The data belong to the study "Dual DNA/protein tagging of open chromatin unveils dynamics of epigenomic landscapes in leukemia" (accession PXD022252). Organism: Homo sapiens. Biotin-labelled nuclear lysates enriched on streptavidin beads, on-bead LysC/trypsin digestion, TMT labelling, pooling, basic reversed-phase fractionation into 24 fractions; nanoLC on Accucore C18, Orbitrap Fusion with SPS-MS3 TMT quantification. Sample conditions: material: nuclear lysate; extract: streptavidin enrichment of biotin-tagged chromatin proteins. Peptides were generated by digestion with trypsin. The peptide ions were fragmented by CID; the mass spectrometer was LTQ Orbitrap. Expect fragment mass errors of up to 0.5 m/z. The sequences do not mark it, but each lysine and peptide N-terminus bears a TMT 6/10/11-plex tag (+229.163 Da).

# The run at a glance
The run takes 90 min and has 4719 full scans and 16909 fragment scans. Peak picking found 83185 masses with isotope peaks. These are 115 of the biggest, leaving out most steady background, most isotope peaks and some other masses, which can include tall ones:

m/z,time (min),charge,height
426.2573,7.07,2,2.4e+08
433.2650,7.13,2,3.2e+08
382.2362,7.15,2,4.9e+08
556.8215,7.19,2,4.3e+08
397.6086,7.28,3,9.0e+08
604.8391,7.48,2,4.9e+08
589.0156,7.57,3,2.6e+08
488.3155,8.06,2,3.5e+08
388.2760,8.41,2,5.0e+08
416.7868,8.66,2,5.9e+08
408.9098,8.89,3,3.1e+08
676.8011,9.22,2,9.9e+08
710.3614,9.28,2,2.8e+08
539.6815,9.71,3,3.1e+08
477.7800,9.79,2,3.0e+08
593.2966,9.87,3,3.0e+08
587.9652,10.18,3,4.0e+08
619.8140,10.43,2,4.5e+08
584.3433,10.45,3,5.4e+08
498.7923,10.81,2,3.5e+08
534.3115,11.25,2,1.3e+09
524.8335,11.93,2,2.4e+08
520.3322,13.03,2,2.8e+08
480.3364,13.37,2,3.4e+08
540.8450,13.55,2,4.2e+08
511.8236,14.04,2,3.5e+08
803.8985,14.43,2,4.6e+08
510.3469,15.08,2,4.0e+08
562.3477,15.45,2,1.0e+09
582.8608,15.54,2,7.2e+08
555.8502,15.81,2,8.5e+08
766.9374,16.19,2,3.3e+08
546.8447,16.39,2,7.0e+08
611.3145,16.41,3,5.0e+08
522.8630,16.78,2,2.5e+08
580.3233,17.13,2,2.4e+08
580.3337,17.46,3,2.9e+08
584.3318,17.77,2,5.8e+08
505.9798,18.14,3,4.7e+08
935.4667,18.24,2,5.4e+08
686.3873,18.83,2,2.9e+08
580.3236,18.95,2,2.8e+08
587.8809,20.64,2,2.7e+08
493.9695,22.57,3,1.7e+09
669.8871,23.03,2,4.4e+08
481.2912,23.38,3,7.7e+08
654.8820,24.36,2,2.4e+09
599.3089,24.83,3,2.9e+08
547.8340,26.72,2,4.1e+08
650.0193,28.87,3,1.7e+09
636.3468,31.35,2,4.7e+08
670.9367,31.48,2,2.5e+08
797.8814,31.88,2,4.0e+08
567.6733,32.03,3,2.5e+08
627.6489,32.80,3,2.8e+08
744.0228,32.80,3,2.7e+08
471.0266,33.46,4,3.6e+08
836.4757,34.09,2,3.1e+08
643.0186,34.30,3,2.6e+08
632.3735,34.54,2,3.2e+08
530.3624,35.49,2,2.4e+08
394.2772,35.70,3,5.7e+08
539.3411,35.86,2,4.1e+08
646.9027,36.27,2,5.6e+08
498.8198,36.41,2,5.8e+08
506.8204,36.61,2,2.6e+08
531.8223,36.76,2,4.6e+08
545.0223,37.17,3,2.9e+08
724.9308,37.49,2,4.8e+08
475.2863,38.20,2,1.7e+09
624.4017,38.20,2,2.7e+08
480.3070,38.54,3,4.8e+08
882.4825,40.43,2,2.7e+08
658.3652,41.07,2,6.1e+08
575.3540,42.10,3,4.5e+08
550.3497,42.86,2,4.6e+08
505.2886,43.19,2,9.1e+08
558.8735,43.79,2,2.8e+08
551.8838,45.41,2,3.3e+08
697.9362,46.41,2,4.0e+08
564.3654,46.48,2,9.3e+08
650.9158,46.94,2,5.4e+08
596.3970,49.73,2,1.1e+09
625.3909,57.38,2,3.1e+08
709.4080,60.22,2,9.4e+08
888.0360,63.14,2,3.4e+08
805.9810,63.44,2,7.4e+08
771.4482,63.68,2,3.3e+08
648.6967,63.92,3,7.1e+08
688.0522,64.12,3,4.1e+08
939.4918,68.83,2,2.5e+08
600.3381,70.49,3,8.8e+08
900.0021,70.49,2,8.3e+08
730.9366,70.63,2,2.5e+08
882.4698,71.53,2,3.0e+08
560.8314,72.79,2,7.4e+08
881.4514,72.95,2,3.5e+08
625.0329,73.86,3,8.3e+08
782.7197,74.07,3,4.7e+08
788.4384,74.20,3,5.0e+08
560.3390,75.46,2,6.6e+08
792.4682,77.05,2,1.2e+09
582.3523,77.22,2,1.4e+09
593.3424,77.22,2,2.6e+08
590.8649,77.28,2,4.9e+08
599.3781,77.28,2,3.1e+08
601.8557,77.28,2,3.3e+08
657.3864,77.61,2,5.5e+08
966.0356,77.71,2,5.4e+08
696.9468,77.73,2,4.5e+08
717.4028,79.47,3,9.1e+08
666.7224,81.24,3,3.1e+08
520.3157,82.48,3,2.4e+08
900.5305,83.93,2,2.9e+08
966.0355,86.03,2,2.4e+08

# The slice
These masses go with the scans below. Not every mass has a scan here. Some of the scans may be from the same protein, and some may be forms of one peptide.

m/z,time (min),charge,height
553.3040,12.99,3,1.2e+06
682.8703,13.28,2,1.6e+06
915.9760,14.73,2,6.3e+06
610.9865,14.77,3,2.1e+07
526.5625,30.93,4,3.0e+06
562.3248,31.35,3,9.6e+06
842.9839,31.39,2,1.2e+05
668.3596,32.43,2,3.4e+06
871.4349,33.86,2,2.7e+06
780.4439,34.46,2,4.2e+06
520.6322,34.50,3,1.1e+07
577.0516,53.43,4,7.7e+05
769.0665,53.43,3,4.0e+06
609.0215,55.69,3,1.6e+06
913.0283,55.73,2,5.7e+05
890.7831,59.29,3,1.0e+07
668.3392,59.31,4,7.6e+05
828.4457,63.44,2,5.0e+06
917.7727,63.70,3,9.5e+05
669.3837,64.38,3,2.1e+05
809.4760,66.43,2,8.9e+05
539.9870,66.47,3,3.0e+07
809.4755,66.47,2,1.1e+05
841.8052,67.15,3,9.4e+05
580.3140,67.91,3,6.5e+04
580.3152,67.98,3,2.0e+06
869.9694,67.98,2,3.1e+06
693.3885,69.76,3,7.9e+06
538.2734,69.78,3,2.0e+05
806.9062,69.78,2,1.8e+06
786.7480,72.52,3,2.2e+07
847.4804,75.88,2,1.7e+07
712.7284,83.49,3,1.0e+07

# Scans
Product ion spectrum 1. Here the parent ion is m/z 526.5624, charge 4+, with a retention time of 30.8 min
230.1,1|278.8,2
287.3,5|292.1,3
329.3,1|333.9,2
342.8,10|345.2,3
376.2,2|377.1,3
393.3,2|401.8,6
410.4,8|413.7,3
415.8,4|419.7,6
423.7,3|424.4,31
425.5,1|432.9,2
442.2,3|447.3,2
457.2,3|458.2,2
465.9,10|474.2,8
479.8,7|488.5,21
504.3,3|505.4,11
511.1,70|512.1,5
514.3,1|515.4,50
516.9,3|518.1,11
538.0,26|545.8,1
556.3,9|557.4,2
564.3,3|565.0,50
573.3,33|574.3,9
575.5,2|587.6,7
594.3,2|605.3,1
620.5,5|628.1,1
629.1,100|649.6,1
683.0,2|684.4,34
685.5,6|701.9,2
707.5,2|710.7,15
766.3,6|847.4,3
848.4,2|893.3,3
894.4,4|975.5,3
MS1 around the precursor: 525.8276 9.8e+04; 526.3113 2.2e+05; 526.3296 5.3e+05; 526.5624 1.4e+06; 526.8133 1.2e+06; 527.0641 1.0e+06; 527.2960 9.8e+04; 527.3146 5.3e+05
Assigned peaks:
573.3  y5
465.9  y6^2+ +K
515.4  y7^2+ +V
565.0  y8^2+ +V
629.1  y9^2+ +Q
710.7  y10^2+ +Y
474.2  y10^3+
442.2  b2 +VI
556.3  b3 +N
684.4  b4 +Q
342.8  b4^2+
847.4  b5 +Y
975.5  b6 +Q
488.5  b6^2+
538.0  b7^2+ +V
424.4  b5^2+ or b2-H2O
557.4  b3 iso1
574.3  y5 iso1
685.5  b4 iso1
848.4  b5 iso1
Interpretation: VINQYQVVKPTAER
Match confidence: 99%
From: Ubiquitin carboxyl-terminal hydrolase 10 (USP10, Q14694)

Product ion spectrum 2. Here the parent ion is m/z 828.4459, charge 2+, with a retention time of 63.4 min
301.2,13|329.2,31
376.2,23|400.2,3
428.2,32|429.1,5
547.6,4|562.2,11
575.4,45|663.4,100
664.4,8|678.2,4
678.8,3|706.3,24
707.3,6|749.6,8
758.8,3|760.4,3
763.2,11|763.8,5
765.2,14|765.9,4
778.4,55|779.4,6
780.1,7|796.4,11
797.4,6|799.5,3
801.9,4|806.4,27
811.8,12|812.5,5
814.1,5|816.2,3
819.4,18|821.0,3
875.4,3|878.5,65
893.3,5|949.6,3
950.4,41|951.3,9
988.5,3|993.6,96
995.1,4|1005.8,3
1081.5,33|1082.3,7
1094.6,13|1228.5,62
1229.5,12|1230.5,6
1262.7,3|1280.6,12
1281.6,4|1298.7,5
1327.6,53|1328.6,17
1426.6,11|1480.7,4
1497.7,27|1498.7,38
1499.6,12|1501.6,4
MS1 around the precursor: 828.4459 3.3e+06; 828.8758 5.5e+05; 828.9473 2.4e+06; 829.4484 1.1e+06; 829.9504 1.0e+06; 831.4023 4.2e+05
Assigned peaks:
376.2  y1 +K
562.2  y2 +W
663.4  y3 +T
778.4  y4 +D
893.3  y5 +D
950.4  y6 +G
1081.5  y7 +M
1228.5  y8 +F
1327.6  y9 +V
329.2  b1 +V
428.2  b2 +V
575.4  b3 +F
706.3  b4 +M
878.5  b6 +GD
993.6  b7 +D
1094.6  b8 +T
1280.6  b9 +W
760.4  y4-H2O
875.4  y5-H2O
1262.7  b9-H2O
301.2  a1
400.2  a2
819.4  p-H2O^2+
429.1  b2 iso1
707.3  b4 iso1
779.4  y4 iso1
951.3  y6 iso1
1082.3  y7 iso1
1229.5  y8 iso1
1281.6  b9 iso1
1328.6  y9 iso1
Interpretation: VVFMGDDTWK
Match confidence: 99%
From: GPI ethanolamine phosphate transferase 3, catalytic subunit (PIGO, Q8TEQ8)

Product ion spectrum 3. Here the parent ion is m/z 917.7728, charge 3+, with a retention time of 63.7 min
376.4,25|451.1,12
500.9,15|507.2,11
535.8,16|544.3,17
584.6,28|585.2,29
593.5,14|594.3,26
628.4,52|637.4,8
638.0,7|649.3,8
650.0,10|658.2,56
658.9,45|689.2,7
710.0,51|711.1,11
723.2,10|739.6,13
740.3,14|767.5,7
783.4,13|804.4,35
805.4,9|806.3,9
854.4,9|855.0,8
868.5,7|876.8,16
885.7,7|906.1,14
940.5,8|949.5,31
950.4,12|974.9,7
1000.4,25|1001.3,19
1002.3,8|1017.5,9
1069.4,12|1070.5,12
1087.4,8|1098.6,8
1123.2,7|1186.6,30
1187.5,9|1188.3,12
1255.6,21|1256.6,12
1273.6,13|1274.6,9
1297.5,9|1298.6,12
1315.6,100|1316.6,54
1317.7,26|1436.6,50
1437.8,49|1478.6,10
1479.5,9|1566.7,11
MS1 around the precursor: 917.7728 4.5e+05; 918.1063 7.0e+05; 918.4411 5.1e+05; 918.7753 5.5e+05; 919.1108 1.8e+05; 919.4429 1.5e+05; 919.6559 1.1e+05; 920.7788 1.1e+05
Assigned peaks:
507.2  y2 +MK
594.3  y3 +S
723.2  y4 +E
854.4  y5 +M
1017.5  y6 +Y
1315.6  y9 +PSN
658.2  y9^2+
1478.6  y10 +Y
740.3  y10^2+
783.4  y11^2+ +S
876.8  y13^2+ +SV
974.9  y15^2+ +PV
689.2  b4
804.4  b5 +D
1000.4  b7 +PV
1087.4  b8 +S
544.3  b8^2+
1186.6  b9 +V
1273.6  b10 +S
637.4  b10^2+
1436.6  b11 +Y
767.5  b12^2+ +P
949.5  b15^2+ +SNY
1123.2  b18^2+ +MES
1297.5  y9-H2O
1298.6  y9-NH3
649.3  y9-H2O^2+
1069.4  b8-H2O
1255.6  b10-H2O
628.4  b10-H2O^2+
710.0  b11-H2O^2+
940.5  b15-H2O^2+
1070.5  b8-NH3 or b17-H2O^2+
805.4  b5 iso1
1001.3  b7 iso1
1187.5  b9 iso1
1256.6  b10-H2O iso1
1274.6  b10 iso1
1316.6  y9 iso1
1437.8  b11 iso1
1479.5  y10 iso1
Interpretation: QEAMDPVSVSYPSNYMESMK
Match confidence: 99%
From: Krueppel-like factor 3 (KLF3, P57682)

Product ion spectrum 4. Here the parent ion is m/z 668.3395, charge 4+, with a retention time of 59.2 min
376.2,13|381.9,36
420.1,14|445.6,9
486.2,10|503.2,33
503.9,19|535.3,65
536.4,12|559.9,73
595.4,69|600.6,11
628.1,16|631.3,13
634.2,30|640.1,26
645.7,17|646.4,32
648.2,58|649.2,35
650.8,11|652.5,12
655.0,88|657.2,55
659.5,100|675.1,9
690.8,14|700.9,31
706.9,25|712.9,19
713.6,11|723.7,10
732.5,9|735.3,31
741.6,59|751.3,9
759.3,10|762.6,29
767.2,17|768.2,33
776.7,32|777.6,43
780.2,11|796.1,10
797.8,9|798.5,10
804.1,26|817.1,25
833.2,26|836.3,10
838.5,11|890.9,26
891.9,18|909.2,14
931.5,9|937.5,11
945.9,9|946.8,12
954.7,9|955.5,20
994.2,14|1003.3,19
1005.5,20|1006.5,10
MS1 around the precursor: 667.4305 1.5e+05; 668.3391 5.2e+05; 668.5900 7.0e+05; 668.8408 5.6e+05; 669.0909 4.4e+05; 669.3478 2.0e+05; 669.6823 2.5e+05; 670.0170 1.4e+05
Assigned peaks:
420.1  y4
535.3  y5 +D
648.2  y6 +L
735.3  y7 +S
836.3  y8 +T
937.5  y9 +T
634.2  y12^2+ +EVT
690.8  y13^2+ +N
741.6  y14^2+ +T
776.7  y15^2+ +A
890.9  y17^2+ +DL
486.2  b2 +QQ
762.6  b4 +YL
1005.5  b6 +QD
817.1  b12^2+
631.3  y6-NH3 or b3-H2O
536.4  y5 iso1
1006.5  b6 iso1
Interpretation: QQYLQDLATNEVTTTSLDSASR
Match confidence: 99%
From: Signal-induced proliferation-associated protein 1 (SIPA1, Q96FS4)

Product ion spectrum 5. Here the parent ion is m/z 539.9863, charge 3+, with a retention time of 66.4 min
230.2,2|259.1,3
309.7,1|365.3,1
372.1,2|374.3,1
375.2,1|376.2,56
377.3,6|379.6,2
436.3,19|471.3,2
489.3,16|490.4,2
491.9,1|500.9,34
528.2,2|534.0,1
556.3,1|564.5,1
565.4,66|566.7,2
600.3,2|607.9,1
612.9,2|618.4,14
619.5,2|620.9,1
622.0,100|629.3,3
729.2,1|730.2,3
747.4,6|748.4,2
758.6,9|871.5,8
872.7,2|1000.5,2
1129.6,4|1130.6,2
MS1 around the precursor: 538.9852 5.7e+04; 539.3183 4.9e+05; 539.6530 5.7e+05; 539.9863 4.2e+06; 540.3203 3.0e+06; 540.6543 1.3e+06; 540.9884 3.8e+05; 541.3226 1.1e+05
Assigned peaks:
376.2  y1 +K
489.3  y2 +L
618.4  y3 +E
747.4  y4 +E
629.3  b4
758.6  b5 +E
379.6  b5^2+
871.5  b6 +L
436.3  b6^2+
1000.5  b7 +E
500.9  b7^2+
1129.6  b8 +E
565.4  b8^2+
622.0  b9^2+ +L
377.3  y1 iso1
490.4  y2 iso1
619.5  y3 iso1
748.4  y4 iso1
1130.6  b8 iso1
Interpretation: SALQELEELK
Match confidence: 99%
From: Cell division cycle protein 27 homolog (CDC27, P30260)

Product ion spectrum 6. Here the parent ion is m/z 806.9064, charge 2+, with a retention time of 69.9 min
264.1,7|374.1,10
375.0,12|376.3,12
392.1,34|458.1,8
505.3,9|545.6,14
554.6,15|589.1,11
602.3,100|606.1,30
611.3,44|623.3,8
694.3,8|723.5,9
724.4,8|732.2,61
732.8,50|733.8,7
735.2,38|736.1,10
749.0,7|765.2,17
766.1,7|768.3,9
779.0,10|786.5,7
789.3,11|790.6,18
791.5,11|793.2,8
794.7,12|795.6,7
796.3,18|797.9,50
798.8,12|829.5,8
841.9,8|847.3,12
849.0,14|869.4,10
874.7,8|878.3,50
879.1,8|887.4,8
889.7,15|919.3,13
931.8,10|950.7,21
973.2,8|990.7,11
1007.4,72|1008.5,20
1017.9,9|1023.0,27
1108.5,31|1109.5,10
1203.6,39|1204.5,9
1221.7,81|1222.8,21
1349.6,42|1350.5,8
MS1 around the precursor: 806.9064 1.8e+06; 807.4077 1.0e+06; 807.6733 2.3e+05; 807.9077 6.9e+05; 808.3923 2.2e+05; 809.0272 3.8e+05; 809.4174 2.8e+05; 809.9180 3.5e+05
Assigned peaks:
264.1  y2 +NM
392.1  y3 +Q
505.3  y4 +I
606.1  y5 +T
735.2  y6 +E
919.3  y8 +AL
623.3  b3 +TYE
694.3  b4 +A
765.2  b5 +A
878.3  b6 +L
1007.4  b7 +E
1108.5  b8 +T
1221.7  b9 +I
1349.6  b10 +Q
374.1  y3-H2O
375.0  y3-NH3
1203.6  b9-H2O
797.9  p-H2O^2+
736.1  y6 iso1
766.1  b5 iso1
1008.5  b7 iso1
1109.5  b8 iso1
1204.5  b9-H2O iso1
1222.8  b9 iso1
1350.5  b10 iso1
Interpretation: TYEAALETIQNM
Match confidence: 99%
From: 26S proteasome non-ATPase regulatory subunit 11 (PSMD11, O00231)

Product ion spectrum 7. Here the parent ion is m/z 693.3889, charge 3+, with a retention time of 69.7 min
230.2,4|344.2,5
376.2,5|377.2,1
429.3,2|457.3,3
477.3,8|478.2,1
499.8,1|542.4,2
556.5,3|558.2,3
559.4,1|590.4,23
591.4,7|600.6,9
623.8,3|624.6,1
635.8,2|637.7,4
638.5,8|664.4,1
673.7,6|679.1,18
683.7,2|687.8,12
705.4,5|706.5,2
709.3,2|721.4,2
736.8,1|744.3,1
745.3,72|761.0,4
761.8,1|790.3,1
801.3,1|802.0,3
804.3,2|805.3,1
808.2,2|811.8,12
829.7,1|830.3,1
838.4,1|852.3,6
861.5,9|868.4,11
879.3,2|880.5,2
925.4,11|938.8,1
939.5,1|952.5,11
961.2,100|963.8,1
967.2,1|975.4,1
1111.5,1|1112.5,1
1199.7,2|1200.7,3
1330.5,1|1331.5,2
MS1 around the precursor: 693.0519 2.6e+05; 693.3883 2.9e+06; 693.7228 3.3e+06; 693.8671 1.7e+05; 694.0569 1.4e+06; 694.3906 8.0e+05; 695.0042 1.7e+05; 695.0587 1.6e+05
Assigned peaks: none made
Interpretation: no confident match

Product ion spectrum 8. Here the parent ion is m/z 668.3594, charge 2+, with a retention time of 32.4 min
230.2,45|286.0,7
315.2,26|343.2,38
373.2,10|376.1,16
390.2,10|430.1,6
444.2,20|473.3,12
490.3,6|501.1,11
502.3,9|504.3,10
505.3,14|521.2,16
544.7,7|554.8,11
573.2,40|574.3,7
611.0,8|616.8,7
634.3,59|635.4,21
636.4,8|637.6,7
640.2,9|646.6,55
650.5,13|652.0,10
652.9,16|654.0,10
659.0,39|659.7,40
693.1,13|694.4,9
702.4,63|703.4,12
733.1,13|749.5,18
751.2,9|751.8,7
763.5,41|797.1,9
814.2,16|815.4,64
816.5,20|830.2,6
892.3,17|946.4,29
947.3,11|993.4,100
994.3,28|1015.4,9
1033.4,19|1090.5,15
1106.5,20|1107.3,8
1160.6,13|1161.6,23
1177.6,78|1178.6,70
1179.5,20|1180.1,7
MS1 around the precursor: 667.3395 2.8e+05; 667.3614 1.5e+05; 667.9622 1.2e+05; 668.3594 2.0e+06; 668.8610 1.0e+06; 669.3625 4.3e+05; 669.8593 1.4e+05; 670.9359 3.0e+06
Assigned peaks:
390.2  y4
521.2  y5 +M
634.3  y6 +I
892.3  y8 +EE
993.4  y9 +T
343.2  b1 +I
444.2  b2 +T
573.2  b3 +E
702.4  b4 +E
815.4  b5 +I
946.4  b6 +M
1033.4  b7 +S
1090.5  b8 +G
1161.6  b9 +A
286.0  y3-NH3
1015.4  b7-H2O
315.2  a1
373.2  y4-NH3 or y7-H2O^2+
659.7  p-H2O^2+
574.3  b3 iso1
635.4  y6 iso1
703.4  b4 iso1
816.5  b5 iso1
947.3  b6 iso1
994.3  y9 iso1
Interpretation: ITEEIMSGAR
Match confidence: 99%
From: Eukaryotic translation initiation factor 4 gamma 1 (EIF4G1, Q04637)

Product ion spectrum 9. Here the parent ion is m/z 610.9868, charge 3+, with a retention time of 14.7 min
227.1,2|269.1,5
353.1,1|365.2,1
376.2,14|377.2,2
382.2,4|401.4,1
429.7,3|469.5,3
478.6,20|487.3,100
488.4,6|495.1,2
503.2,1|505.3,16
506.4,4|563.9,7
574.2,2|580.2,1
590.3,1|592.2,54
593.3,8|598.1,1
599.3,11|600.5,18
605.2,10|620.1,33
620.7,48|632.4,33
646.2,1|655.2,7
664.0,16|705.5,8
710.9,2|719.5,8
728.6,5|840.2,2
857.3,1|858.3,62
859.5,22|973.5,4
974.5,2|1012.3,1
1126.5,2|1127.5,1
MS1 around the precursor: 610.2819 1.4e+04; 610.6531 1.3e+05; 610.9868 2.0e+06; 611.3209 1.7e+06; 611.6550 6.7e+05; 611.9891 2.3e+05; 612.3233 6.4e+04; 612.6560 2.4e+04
Assigned peaks:
376.2  y1 +K
505.3  y2 +E
592.2  y3 +S
705.5  y4 +L
973.5  y7 +PGN
487.3  y7^2+
600.5  y9^2+ +PE
632.4  b4
858.3  b6 +PE
1126.5  b9 +PGN
563.9  b9^2+
620.7  b10^2+ +L
664.0  b11^2+ +S
728.6  b12^2+ +E
574.2  y3-H2O
719.5  b12-H2O^2+
478.6  b7^2+ or y7-H2O^2+
605.2  p-H2O^3+
377.2  y1 iso1
506.4  y2 iso1
593.3  y3 iso1
859.5  b6 iso1
974.5  y7 iso1
1127.5  b9 iso1
Interpretation: SDAEPEPGNLSEK
Match confidence: 99%
From: Signal-induced proliferation-associated protein 1 (SIPA1, Q96FS4)

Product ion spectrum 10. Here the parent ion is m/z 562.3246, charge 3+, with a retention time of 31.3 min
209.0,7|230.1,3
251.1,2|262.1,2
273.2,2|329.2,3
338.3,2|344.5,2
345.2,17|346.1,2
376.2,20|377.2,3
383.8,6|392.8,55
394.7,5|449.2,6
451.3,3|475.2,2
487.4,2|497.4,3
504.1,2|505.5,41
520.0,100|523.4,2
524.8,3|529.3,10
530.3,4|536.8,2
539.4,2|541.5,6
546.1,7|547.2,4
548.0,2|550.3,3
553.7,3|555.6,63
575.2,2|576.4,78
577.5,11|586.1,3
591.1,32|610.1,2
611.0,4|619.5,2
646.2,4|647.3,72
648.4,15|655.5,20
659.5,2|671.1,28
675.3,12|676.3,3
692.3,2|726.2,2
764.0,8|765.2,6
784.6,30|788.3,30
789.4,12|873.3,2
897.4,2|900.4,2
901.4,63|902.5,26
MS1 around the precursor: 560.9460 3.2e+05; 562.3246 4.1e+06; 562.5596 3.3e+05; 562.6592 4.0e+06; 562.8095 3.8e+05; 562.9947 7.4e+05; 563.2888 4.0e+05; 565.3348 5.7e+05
Assigned peaks:
376.2  y1 +K
576.4  y3 +AE
647.3  y4 +A
392.8  y5^2+ +H
897.4  y6 +I
449.2  y6^2+
541.5  y8^2+ +AL
671.1  y11^2+ +GTT
345.2  b1 +N(deam)
675.3  b5
788.3  b6 +L
394.7  b6^2+
901.4  b7 +I
451.3  b7^2+
520.0  b8^2+ +H
591.1  b10^2+ +AA
655.5  b11^2+ +E
505.5  y7^2+ or y2
377.2  y1 iso1
577.5  y3 iso1
648.4  y4 iso1
676.3  b5 iso1
789.4  b6 iso1
902.5  b7 iso1
Interpretation: N(deam)GTTALIHAAEK
Match confidence: 98%
From: M-phase phosphoprotein 8 (MPHOSPH8, Q99549)

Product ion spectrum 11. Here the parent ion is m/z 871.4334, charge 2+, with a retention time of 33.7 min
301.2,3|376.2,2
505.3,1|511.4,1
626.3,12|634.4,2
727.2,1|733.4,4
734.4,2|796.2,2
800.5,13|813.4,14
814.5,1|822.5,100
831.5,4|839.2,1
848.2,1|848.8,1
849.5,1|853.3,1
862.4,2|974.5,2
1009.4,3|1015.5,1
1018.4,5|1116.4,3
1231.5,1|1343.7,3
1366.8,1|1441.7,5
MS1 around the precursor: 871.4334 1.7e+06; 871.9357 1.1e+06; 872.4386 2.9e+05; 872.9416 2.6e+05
Assigned peaks:
376.2  y1 +K
505.3  y2 +E
634.4  y3 +E
733.4  y4 +V
1116.4  y7 +TS(ph)D
1441.7  y10 +PID
301.2  b1 +A
626.3  b4 +PID
1009.4  b7 +TS(ph)D
831.5  y5-NH3
1018.4  y7-H3PO4
1343.7  y10-H3PO4
822.5  p-H3PO4^2+
734.4  y4 iso1
Interpretation: APIDTS(ph)DVEEK
Match confidence: 95%
From: Exosome complex component RRP45 (EXOSC9, Q06265)

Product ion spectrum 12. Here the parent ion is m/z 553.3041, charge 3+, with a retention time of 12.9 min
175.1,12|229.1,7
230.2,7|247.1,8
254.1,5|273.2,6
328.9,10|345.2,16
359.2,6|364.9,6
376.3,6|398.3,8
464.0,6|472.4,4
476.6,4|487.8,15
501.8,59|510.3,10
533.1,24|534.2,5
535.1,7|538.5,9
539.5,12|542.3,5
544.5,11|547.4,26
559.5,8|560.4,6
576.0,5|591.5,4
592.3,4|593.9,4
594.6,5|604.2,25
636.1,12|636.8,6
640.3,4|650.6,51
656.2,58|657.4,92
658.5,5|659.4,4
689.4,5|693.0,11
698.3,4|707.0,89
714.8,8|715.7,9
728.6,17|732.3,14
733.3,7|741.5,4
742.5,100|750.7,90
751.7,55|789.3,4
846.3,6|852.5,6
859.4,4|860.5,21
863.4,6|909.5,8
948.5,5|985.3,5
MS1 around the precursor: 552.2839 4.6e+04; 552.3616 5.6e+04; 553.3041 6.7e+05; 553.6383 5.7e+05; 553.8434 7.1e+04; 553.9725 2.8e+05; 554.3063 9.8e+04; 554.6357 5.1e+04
Assigned peaks:
175.1  y1 +R
359.2  y3 +IA
559.5  y5 +SL
656.2  y6 +P
328.9  y6^2+
657.4  y13^2+
345.2  b1 +D
533.1  b3 +MG
604.2  b4 +A
732.3  b5 +Q
789.3  b6 +G
846.3  b7 +G
501.8  b8^2+ +R
593.9  b10^2+ +PS
650.6  b11^2+ +L
707.0  b12^2+ +I
742.5  b13^2+ +A
229.1  y2-NH3
547.4  p-H2O^3+
534.2  b3 iso1
733.3  b5 iso1
Interpretation: DMGAQGGRPSLIAR
Match confidence: 99%
From: Chromobox protein homolog 8 (CBX8, Q9HC52)

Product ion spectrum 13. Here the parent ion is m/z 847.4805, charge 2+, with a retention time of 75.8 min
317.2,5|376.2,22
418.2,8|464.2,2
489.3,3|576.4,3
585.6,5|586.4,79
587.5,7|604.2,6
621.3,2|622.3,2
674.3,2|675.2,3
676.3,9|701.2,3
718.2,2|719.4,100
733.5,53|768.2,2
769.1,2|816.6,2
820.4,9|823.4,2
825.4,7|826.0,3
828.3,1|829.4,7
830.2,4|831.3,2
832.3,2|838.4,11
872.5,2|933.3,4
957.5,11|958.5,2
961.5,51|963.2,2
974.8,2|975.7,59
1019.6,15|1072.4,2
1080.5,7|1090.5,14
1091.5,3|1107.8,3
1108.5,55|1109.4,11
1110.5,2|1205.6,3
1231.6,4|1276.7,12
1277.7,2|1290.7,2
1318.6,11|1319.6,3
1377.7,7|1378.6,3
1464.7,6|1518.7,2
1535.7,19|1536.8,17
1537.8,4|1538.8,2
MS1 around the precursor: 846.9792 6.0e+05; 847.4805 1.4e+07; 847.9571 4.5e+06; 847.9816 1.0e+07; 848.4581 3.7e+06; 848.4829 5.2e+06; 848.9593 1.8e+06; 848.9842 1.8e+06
Assigned peaks:
376.2  y1 +K
489.3  y2 +L
586.4  y3 +P
733.5  y4 +F
975.7  y6 +EI
1276.7  y8 +WD
1377.7  y9 +T
317.2  b1 +S
418.2  b2 +T
604.2  b3 +W
719.4  b4 +D
961.5  b6 +EI
1108.5  b7 +F
1205.6  b8 +P
1318.6  b9 +L
957.5  y6-H2O
701.2  b4-H2O
576.4  a3
820.4  a5
1080.5  a7
1090.5  y7 or b7-H2O
838.4  p-H2O^2+
587.5  y3 iso1
958.5  y6-H2O iso1
1109.4  b7 iso1
1277.7  y8 iso1
1319.6  b9 iso1
1378.6  y9 iso1
Interpretation: STWDEIFPLK
Match confidence: 99%
From: Pre-mRNA cleavage complex 2 protein Pcf11 (PCF11, O94913)

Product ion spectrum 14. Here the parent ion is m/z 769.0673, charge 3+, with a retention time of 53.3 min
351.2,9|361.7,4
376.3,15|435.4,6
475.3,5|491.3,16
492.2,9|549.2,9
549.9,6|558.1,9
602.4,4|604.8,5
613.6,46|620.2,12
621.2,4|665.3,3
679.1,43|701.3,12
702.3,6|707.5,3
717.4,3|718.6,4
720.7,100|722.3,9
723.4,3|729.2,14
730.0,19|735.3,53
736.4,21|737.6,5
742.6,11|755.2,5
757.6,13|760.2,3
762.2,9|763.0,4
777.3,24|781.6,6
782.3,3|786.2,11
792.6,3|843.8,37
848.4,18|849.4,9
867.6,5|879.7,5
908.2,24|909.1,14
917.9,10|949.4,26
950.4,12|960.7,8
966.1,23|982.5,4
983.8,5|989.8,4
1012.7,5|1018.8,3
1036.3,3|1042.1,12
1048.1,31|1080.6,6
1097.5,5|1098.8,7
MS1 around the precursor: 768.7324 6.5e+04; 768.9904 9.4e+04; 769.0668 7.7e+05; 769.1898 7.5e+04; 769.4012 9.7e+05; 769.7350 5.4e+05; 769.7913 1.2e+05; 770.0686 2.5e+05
Assigned peaks:
376.3  y1 +K
491.3  y2 +D
620.2  y3 +E
735.3  y4 +D
848.4  y5 +I
949.4  y6 +T
475.3  y6^2+
722.3  b4
361.7  b4^2+
982.5  b6 +FL
1097.5  b7 +D
549.2  b7^2+
613.6  b8^2+ +Q
679.1  b9^2+ +M
729.2  b10^2+ +T
786.2  b11^2+ +I
843.8  b12^2+ +D
908.2  b13^2+ +E
602.4  y3-H2O
621.2  y3 iso1
723.4  b4 iso1
736.4  y4 iso1
849.4  y5 iso1
950.4  y6 iso1
Interpretation: QHNIFLDQMTIDEDK
Match confidence: 99%
From: Kinesin-like protein KIF11 (KIF11, P52732)

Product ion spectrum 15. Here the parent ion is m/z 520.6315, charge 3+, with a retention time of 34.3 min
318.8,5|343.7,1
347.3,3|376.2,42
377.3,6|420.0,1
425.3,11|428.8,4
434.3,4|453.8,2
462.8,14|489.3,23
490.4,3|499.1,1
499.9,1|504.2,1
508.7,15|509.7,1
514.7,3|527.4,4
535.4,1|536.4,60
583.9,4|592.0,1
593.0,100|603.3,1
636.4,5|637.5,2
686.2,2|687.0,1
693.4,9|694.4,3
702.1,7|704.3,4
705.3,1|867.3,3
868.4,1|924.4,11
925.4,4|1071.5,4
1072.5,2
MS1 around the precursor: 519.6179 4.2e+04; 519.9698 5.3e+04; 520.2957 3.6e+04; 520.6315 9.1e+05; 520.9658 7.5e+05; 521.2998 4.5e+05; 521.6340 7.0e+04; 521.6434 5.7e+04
Assigned peaks:
376.2  y1 +K
489.3  y2 +L
636.4  y3 +F
318.8  y3^2+
693.4  y4 +G
347.3  y4^2+
428.8  y5^2+ +Y
603.3  b4
704.3  b5 +T
867.3  b6 +Y
434.3  b6^2+
924.4  b7 +G
462.8  b7^2+
1071.5  b8 +F
536.4  b8^2+
593.0  b9^2+ +L
425.3  b6-H2O^2+
453.8  b7-H2O^2+
527.4  b8-H2O^2+
583.9  b9-H2O^2+
377.3  y1 iso1
490.4  y2 iso1
637.5  y3 iso1
694.4  y4 iso1
705.3  b5 iso1
868.4  b6 iso1
925.4  b7 iso1
1072.5  b8 iso1
Interpretation: GQTSTYGFLK
Match confidence: 99%
From: RNA-binding protein 15 (RBM15, Q96T37)

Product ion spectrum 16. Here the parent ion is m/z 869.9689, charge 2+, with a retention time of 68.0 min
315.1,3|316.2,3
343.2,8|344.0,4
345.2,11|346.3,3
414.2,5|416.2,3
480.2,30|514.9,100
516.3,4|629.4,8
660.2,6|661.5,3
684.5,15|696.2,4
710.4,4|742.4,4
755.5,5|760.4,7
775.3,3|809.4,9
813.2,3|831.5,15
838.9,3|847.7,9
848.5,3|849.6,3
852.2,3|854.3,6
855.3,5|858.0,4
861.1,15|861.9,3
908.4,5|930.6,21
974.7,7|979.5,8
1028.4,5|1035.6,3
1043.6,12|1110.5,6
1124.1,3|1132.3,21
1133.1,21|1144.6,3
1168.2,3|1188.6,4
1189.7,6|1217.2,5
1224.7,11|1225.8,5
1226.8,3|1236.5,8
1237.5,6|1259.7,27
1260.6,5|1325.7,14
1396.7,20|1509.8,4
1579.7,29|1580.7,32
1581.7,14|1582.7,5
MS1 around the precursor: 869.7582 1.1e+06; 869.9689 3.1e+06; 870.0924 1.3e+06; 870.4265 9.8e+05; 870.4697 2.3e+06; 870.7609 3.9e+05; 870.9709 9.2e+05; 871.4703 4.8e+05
Assigned peaks:
480.2  y4
696.2  y6 +TD
809.4  y7 +I
908.4  y8 +V
979.5  y9 +A
1110.5  y10 +M
1224.7  y11 +N
1325.7  y12 +T
1396.7  y13 +A
343.2  b1 +L
414.2  b2 +A
629.4  b4 +TN
760.4  b5 +M
831.5  b6 +A
930.6  b7 +V
1043.6  b8 +I
1144.6  b9 +T
1259.7  b10 +D
742.4  b5-H2O
861.1  p-H2O^2+
1225.8  y11 iso1
1260.6  b10 iso1
Interpretation: LATNMAVITDFSAR
Match confidence: 99%
From: Vacuolar protein sorting-associated protein 51 homolog (VPS51, Q9UID3)

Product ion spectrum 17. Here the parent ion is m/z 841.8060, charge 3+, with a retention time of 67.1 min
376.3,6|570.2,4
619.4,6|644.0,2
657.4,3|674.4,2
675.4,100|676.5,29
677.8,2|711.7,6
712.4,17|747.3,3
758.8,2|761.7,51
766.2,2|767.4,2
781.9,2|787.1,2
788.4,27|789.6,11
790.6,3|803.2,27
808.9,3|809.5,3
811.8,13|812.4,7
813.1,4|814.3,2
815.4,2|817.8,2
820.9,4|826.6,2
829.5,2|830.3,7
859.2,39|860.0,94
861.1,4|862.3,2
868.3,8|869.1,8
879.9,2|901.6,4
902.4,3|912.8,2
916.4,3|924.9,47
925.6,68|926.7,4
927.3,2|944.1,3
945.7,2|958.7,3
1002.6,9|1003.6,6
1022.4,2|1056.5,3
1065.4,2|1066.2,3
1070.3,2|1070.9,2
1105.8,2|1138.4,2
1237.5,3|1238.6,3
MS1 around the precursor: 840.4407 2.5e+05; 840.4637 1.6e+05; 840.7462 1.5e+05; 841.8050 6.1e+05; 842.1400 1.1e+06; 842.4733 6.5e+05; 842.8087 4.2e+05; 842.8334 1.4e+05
Assigned peaks:
376.3  y1 +K
675.4  y4 +PTT
788.4  y5 +L
901.6  y6 +L
1002.6  y7 +T
644.0  y10^2+ +QGV
570.2  b4
1237.5  b10
619.4  b10^2+
761.7  b13^2+ +QGV
811.8  b14^2+ +T
868.3  b15^2+ +L
924.9  b16^2+ +L
657.4  y4-H2O
803.2  b14-H2O^2+ or b14-NH3^2+
676.5  y4 iso1
789.6  y5 iso1
1003.6  y7 iso1
Interpretation: GAPDPVQDEVQGVTLLPTTK
Match confidence: 99%
From: Signal-induced proliferation-associated protein 1 (SIPA1, Q96FS4)

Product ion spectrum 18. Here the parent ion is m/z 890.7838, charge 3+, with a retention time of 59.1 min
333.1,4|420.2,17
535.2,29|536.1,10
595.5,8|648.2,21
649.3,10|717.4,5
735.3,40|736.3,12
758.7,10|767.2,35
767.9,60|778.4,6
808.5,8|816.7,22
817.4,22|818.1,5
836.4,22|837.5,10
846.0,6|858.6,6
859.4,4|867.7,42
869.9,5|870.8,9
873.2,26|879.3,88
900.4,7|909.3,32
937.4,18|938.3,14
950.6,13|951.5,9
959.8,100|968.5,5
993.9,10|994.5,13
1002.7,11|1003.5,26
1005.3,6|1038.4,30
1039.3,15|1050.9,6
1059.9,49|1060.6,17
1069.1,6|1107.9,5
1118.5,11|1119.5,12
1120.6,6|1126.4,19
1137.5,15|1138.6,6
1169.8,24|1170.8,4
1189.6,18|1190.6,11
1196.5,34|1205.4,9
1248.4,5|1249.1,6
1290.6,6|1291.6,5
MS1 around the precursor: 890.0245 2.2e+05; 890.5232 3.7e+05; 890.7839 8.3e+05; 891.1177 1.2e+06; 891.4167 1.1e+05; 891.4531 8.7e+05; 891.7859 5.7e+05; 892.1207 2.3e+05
The same neutral mass as scan 4, at another charge and at about the same time. Recurring here: that scan's b6, b12^2+, y4, y5, y6, y7, y8 and y9.
Assigned peaks:
333.1  y3 +ASR
420.2  y4 +S
535.2  y5 +D
648.2  y6 +L
735.3  y7 +S
836.4  y8 +T
937.4  y9 +T
1038.4  y10 +T
1137.5  y11 +V
1005.3  b6
1118.5  b7 +L
1189.6  b8 +A
1290.6  b9 +T
767.2  b11^2+ +NE
817.4  b12^2+ +V
867.7  b13^2+ +T
968.5  b15^2+ +TT
1126.4  b18^2+ +SLD
1169.8  b19^2+ +S
1205.4  b20^2+ +A
1249.1  b21^2+ +S
717.4  y7-H2O
1119.5  y11-H2O
858.6  b13-H2O^2+
536.1  y5 iso1
736.3  y7 iso1
837.5  y8 iso1
1039.3  y10 iso1
1120.6  y11-H2O iso1
1138.6  y11 iso1
1190.6  b8 iso1
1291.6  b9 iso1
Interpretation: QQYLQDLATNEVTTTSLDSASR
Match confidence: 99%
From: Signal-induced proliferation-associated protein 1 (SIPA1, Q96FS4)

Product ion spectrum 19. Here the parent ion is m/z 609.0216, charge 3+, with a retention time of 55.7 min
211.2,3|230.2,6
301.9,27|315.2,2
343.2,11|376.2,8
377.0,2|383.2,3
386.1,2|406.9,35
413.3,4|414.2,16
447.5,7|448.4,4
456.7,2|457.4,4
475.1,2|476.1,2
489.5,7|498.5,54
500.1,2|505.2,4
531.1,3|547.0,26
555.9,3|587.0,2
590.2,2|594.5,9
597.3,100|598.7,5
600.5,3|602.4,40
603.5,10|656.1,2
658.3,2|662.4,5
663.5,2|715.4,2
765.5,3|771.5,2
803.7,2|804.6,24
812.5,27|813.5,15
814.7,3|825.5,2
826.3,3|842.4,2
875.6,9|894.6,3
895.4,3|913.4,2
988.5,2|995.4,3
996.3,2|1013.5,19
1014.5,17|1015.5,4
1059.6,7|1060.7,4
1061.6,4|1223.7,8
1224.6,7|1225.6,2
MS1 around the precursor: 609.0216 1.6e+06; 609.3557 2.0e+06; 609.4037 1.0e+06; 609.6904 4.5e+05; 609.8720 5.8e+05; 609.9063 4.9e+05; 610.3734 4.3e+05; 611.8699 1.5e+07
Assigned peaks:
376.2  y1 +K
505.2  y2 +E
602.4  y3 +P
301.9  y3^2+
715.4  y4 +L
812.5  y5 +P
406.9  y5^2+
457.4  y6^2+ +T
662.4  b4
825.5  b5 +Y
1013.5  b7 +ST
555.9  b8^2+ +P
1223.7  b9 +L
894.6  b6-H2O
498.5  b7-H2O^2+
547.0  b8-H2O^2+
377.0  y1 iso1
603.5  y3 iso1
663.5  b4 iso1
813.5  y5 iso1
895.4  b6-H2O iso1
1224.6  b9 iso1
Interpretation: YGVIYSTPLPEK
Match confidence: 99%
From: Krueppel-like factor 3 (KLF3, P57682)

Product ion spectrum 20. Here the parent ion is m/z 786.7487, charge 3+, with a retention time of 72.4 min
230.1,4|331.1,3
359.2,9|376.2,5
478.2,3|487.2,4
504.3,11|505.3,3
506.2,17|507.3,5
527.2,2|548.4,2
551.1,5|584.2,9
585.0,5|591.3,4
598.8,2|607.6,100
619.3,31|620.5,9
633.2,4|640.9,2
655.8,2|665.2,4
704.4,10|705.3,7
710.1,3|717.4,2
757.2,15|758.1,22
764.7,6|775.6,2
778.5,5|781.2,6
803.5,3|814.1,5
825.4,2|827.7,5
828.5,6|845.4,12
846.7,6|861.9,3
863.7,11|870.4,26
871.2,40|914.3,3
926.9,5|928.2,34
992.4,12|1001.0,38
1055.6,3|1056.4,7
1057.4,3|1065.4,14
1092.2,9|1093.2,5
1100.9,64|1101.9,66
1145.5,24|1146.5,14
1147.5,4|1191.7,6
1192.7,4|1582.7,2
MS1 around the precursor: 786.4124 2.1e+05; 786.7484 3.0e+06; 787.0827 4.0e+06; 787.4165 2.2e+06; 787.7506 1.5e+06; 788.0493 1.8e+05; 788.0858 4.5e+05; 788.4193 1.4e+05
Assigned peaks: none made
Interpretation: no confident match

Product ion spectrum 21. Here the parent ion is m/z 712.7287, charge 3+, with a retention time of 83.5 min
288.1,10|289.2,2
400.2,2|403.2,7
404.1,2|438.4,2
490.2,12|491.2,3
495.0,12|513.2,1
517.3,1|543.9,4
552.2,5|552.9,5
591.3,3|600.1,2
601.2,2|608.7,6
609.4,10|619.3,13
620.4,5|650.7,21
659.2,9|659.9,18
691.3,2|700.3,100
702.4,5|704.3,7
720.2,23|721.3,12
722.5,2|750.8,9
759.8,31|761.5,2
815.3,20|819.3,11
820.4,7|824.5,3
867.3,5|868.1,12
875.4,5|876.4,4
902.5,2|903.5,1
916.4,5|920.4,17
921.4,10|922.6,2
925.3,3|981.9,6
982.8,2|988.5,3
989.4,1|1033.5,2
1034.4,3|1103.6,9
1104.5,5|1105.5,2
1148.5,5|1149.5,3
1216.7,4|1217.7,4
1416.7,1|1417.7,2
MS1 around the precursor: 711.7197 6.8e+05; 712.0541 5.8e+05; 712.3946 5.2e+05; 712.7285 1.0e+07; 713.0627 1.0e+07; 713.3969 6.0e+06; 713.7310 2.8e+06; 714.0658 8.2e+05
Assigned peaks:
288.1  y2 +LR
403.2  y3 +D
490.2  y4 +S
619.3  y5 +E
720.2  y6 +T
819.3  y7 +V
920.4  y8 +T
1033.5  y9 +I
1148.5  y10 +D
591.3  b3 +TLF
704.3  b4 +L
875.4  b6 +GN
988.5  b7 +L
495.0  b7^2+
1103.6  b8 +D
552.2  b8^2+
1216.7  b9 +I
659.2  b10^2+ +T
1416.7  b11 +V
759.8  b12^2+ +T
601.2  y5-H2O
902.5  y8-H2O
700.3  b11-H2O^2+
650.7  b10-H2O^2+ or b10-NH3^2+
750.8  b12-H2O^2+ or b12-NH3^2+
815.3  b13-H2O^2+ or b13-NH3^2+
404.1  y3 iso1
491.2  y4 iso1
620.4  y5 iso1
721.3  y6 iso1
820.4  y7 iso1
876.4  b6 iso1
903.5  y8-H2O iso1
921.4  y8 iso1
989.4  b7 iso1
1104.5  b8 iso1
1149.5  y10 iso1
Interpretation: TLFLGNLDITVTESDLR
Match confidence: 99%
From: RNA-binding protein 15 (RBM15, Q96T37)

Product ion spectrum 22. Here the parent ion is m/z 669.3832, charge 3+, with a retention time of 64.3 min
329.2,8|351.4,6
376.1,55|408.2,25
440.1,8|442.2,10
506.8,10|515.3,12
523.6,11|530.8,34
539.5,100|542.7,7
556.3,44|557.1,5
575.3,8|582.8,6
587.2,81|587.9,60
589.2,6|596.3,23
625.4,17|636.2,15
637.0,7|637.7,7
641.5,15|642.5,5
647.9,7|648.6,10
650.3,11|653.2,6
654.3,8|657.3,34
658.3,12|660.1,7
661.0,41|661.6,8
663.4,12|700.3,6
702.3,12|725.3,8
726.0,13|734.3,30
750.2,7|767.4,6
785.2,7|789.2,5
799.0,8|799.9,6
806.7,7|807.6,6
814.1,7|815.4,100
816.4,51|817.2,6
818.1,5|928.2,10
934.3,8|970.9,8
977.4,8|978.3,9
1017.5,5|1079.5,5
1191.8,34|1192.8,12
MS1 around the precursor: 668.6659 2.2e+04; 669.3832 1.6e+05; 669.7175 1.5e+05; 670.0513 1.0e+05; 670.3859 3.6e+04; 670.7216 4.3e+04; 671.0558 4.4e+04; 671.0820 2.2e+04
Assigned peaks:
376.1  y1 +K
815.4  y4 +M(ox)EY
408.2  y4^2+
928.2  y5 +I
515.3  y6^2+ +T
726.0  y10^2+
329.2  b1 +V
442.2  b2 +L
556.3  b3 +N
977.4  b7
1191.8  b9 +TI
596.3  b9^2+
734.3  b11^2+ +M(ox)E
650.3  y3-H2O
530.8  b8-H2O^2+
587.2  b9-H2O^2+
539.5  y2 or b8^2+
663.4  p-H2O^3+
557.1  b3 iso1
816.4  y4 iso1
1192.8  b9 iso1
Interpretation: VLNLPPNTIM(ox)EYK
Match confidence: 99%
From: Eukaryotic translation initiation factor 4E type 2 (EIF4E2, O60573)

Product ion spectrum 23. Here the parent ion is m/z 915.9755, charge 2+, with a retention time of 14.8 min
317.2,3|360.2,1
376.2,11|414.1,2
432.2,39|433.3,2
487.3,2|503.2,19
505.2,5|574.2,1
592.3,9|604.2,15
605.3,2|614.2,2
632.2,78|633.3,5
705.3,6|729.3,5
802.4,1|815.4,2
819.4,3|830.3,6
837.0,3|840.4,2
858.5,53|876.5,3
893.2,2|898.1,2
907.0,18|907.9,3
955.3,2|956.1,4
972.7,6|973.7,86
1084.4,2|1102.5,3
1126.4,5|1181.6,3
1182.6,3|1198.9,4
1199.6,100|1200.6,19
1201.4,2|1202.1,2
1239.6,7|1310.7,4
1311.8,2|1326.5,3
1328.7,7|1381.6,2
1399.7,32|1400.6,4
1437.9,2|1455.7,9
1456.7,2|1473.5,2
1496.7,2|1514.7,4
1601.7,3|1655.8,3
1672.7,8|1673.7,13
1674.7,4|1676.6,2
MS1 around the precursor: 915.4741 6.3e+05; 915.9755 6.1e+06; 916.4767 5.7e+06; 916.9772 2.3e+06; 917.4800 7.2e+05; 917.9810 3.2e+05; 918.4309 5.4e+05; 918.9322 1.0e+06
Same neutral mass as scan 9, in a different charge state and at about the same time. Shared peaks include scan 9's b4, b6, b9, y1, y2, y3, y4 and y7.
Assigned peaks:
376.2  y1 +K
505.2  y2 +E
592.3  y3 +S
705.3  y4 +L
819.4  y5 +N
876.5  y6 +G
973.7  y7 +P
1102.5  y8 +E
1199.6  y9 +P
1328.7  y10 +E
1399.7  y11 +A
1514.7  y12 +D
317.2  b1 +S
432.2  b2 +D
503.2  b3 +A
632.2  b4 +E
729.3  b5 +P
858.5  b6 +E
955.3  b7 +P
1126.4  b9 +GN
1239.6  b10 +L
1326.5  b11 +S
1455.7  b12 +E
1181.6  y9-H2O
1182.6  y9-NH3
1310.7  y10-H2O
1496.7  y12-H2O
414.1  b2-H2O
614.2  b4-H2O
840.4  b6-H2O
604.2  a4
830.3  a6
907.0  p-H2O^2+
433.3  b2 iso1
633.3  b4 iso1
1200.6  y9 iso1
1311.8  y10-H2O iso1
1400.6  y11 iso1
1456.7  b12 iso1
Interpretation: SDAEPEPGNLSEK
Match confidence: 99%
From: Signal-induced proliferation-associated protein 1 (SIPA1, Q96FS4)

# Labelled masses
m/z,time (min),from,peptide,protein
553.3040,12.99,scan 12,DMGAQGGRPSLIAR,CBX8
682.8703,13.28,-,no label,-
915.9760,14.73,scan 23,SDAEPEPGNLSEK,SIPA1
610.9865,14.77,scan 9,SDAEPEPGNLSEK,SIPA1
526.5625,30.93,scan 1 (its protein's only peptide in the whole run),VINQYQVVKPTAER,USP10 (rests on one peptide)
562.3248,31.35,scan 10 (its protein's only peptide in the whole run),N(deam)GTTALIHAAEK,MPHOSPH8 (rests on one peptide)
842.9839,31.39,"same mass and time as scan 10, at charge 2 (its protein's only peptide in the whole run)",N(deam)GTTALIHAAEK,MPHOSPH8 (rests on one peptide)
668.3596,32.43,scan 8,ITEEIMSGAR,EIF4G1
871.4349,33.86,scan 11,APIDTS(ph)DVEEK,EXOSC9
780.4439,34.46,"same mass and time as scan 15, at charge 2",GQTSTYGFLK,RBM15
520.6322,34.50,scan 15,GQTSTYGFLK,RBM15
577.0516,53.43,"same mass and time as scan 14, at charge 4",QHNIFLDQMTIDEDK,KIF11
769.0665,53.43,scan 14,QHNIFLDQMTIDEDK,KIF11
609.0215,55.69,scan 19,YGVIYSTPLPEK,KLF3
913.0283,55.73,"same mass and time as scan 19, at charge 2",YGVIYSTPLPEK,KLF3
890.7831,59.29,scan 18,QQYLQDLATNEVTTTSLDSASR,SIPA1
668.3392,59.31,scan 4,QQYLQDLATNEVTTTSLDSASR,SIPA1
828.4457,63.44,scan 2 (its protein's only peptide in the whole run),VVFMGDDTWK,PIGO (rests on one peptide)
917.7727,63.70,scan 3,QEAMDPVSVSYPSNYMESMK,KLF3
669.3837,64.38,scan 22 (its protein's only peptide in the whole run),VLNLPPNTIM(ox)EYK,EIF4E2 (rests on one peptide)
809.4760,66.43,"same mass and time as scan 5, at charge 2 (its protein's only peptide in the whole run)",SALQELEELK,CDC27 (rests on one peptide)
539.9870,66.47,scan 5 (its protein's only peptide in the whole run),SALQELEELK,CDC27 (rests on one peptide)
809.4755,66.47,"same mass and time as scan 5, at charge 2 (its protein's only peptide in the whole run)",SALQELEELK,CDC27 (rests on one peptide)
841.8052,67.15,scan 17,GAPDPVQDEVQGVTLLPTTK,SIPA1
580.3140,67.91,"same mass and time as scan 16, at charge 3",LATNMAVITDFSAR,VPS51
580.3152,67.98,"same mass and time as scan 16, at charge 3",LATNMAVITDFSAR,VPS51
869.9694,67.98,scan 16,LATNMAVITDFSAR,VPS51
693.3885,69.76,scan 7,no label,-
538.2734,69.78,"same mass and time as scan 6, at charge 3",TYEAALETIQNM,PSMD11
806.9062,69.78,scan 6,TYEAALETIQNM,PSMD11
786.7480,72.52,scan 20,no label,-
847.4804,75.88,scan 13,STWDEIFPLK,PCF11
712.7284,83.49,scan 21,TLFLGNLDITVTESDLR,RBM15

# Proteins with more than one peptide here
- Scans 3 and 19: 2 peptides of Krueppel-like factor 3 (KLF3, P57682). These scans cover residues 11-30 and 34-45 of its 345 residues.
- Scans 4, 9, 17, 18 and 23: 3 peptides of Signal-induced proliferation-associated protein 1 (SIPA1, Q96FS4). These scans cover residues 533-554, 786-805 and 965-977 of its 1042 residues.
- Scans 15 and 21: 2 peptides of RNA-binding protein 15 (RBM15, Q96T37). These scans cover residues 375-391 and 411-420 of its 977 residues.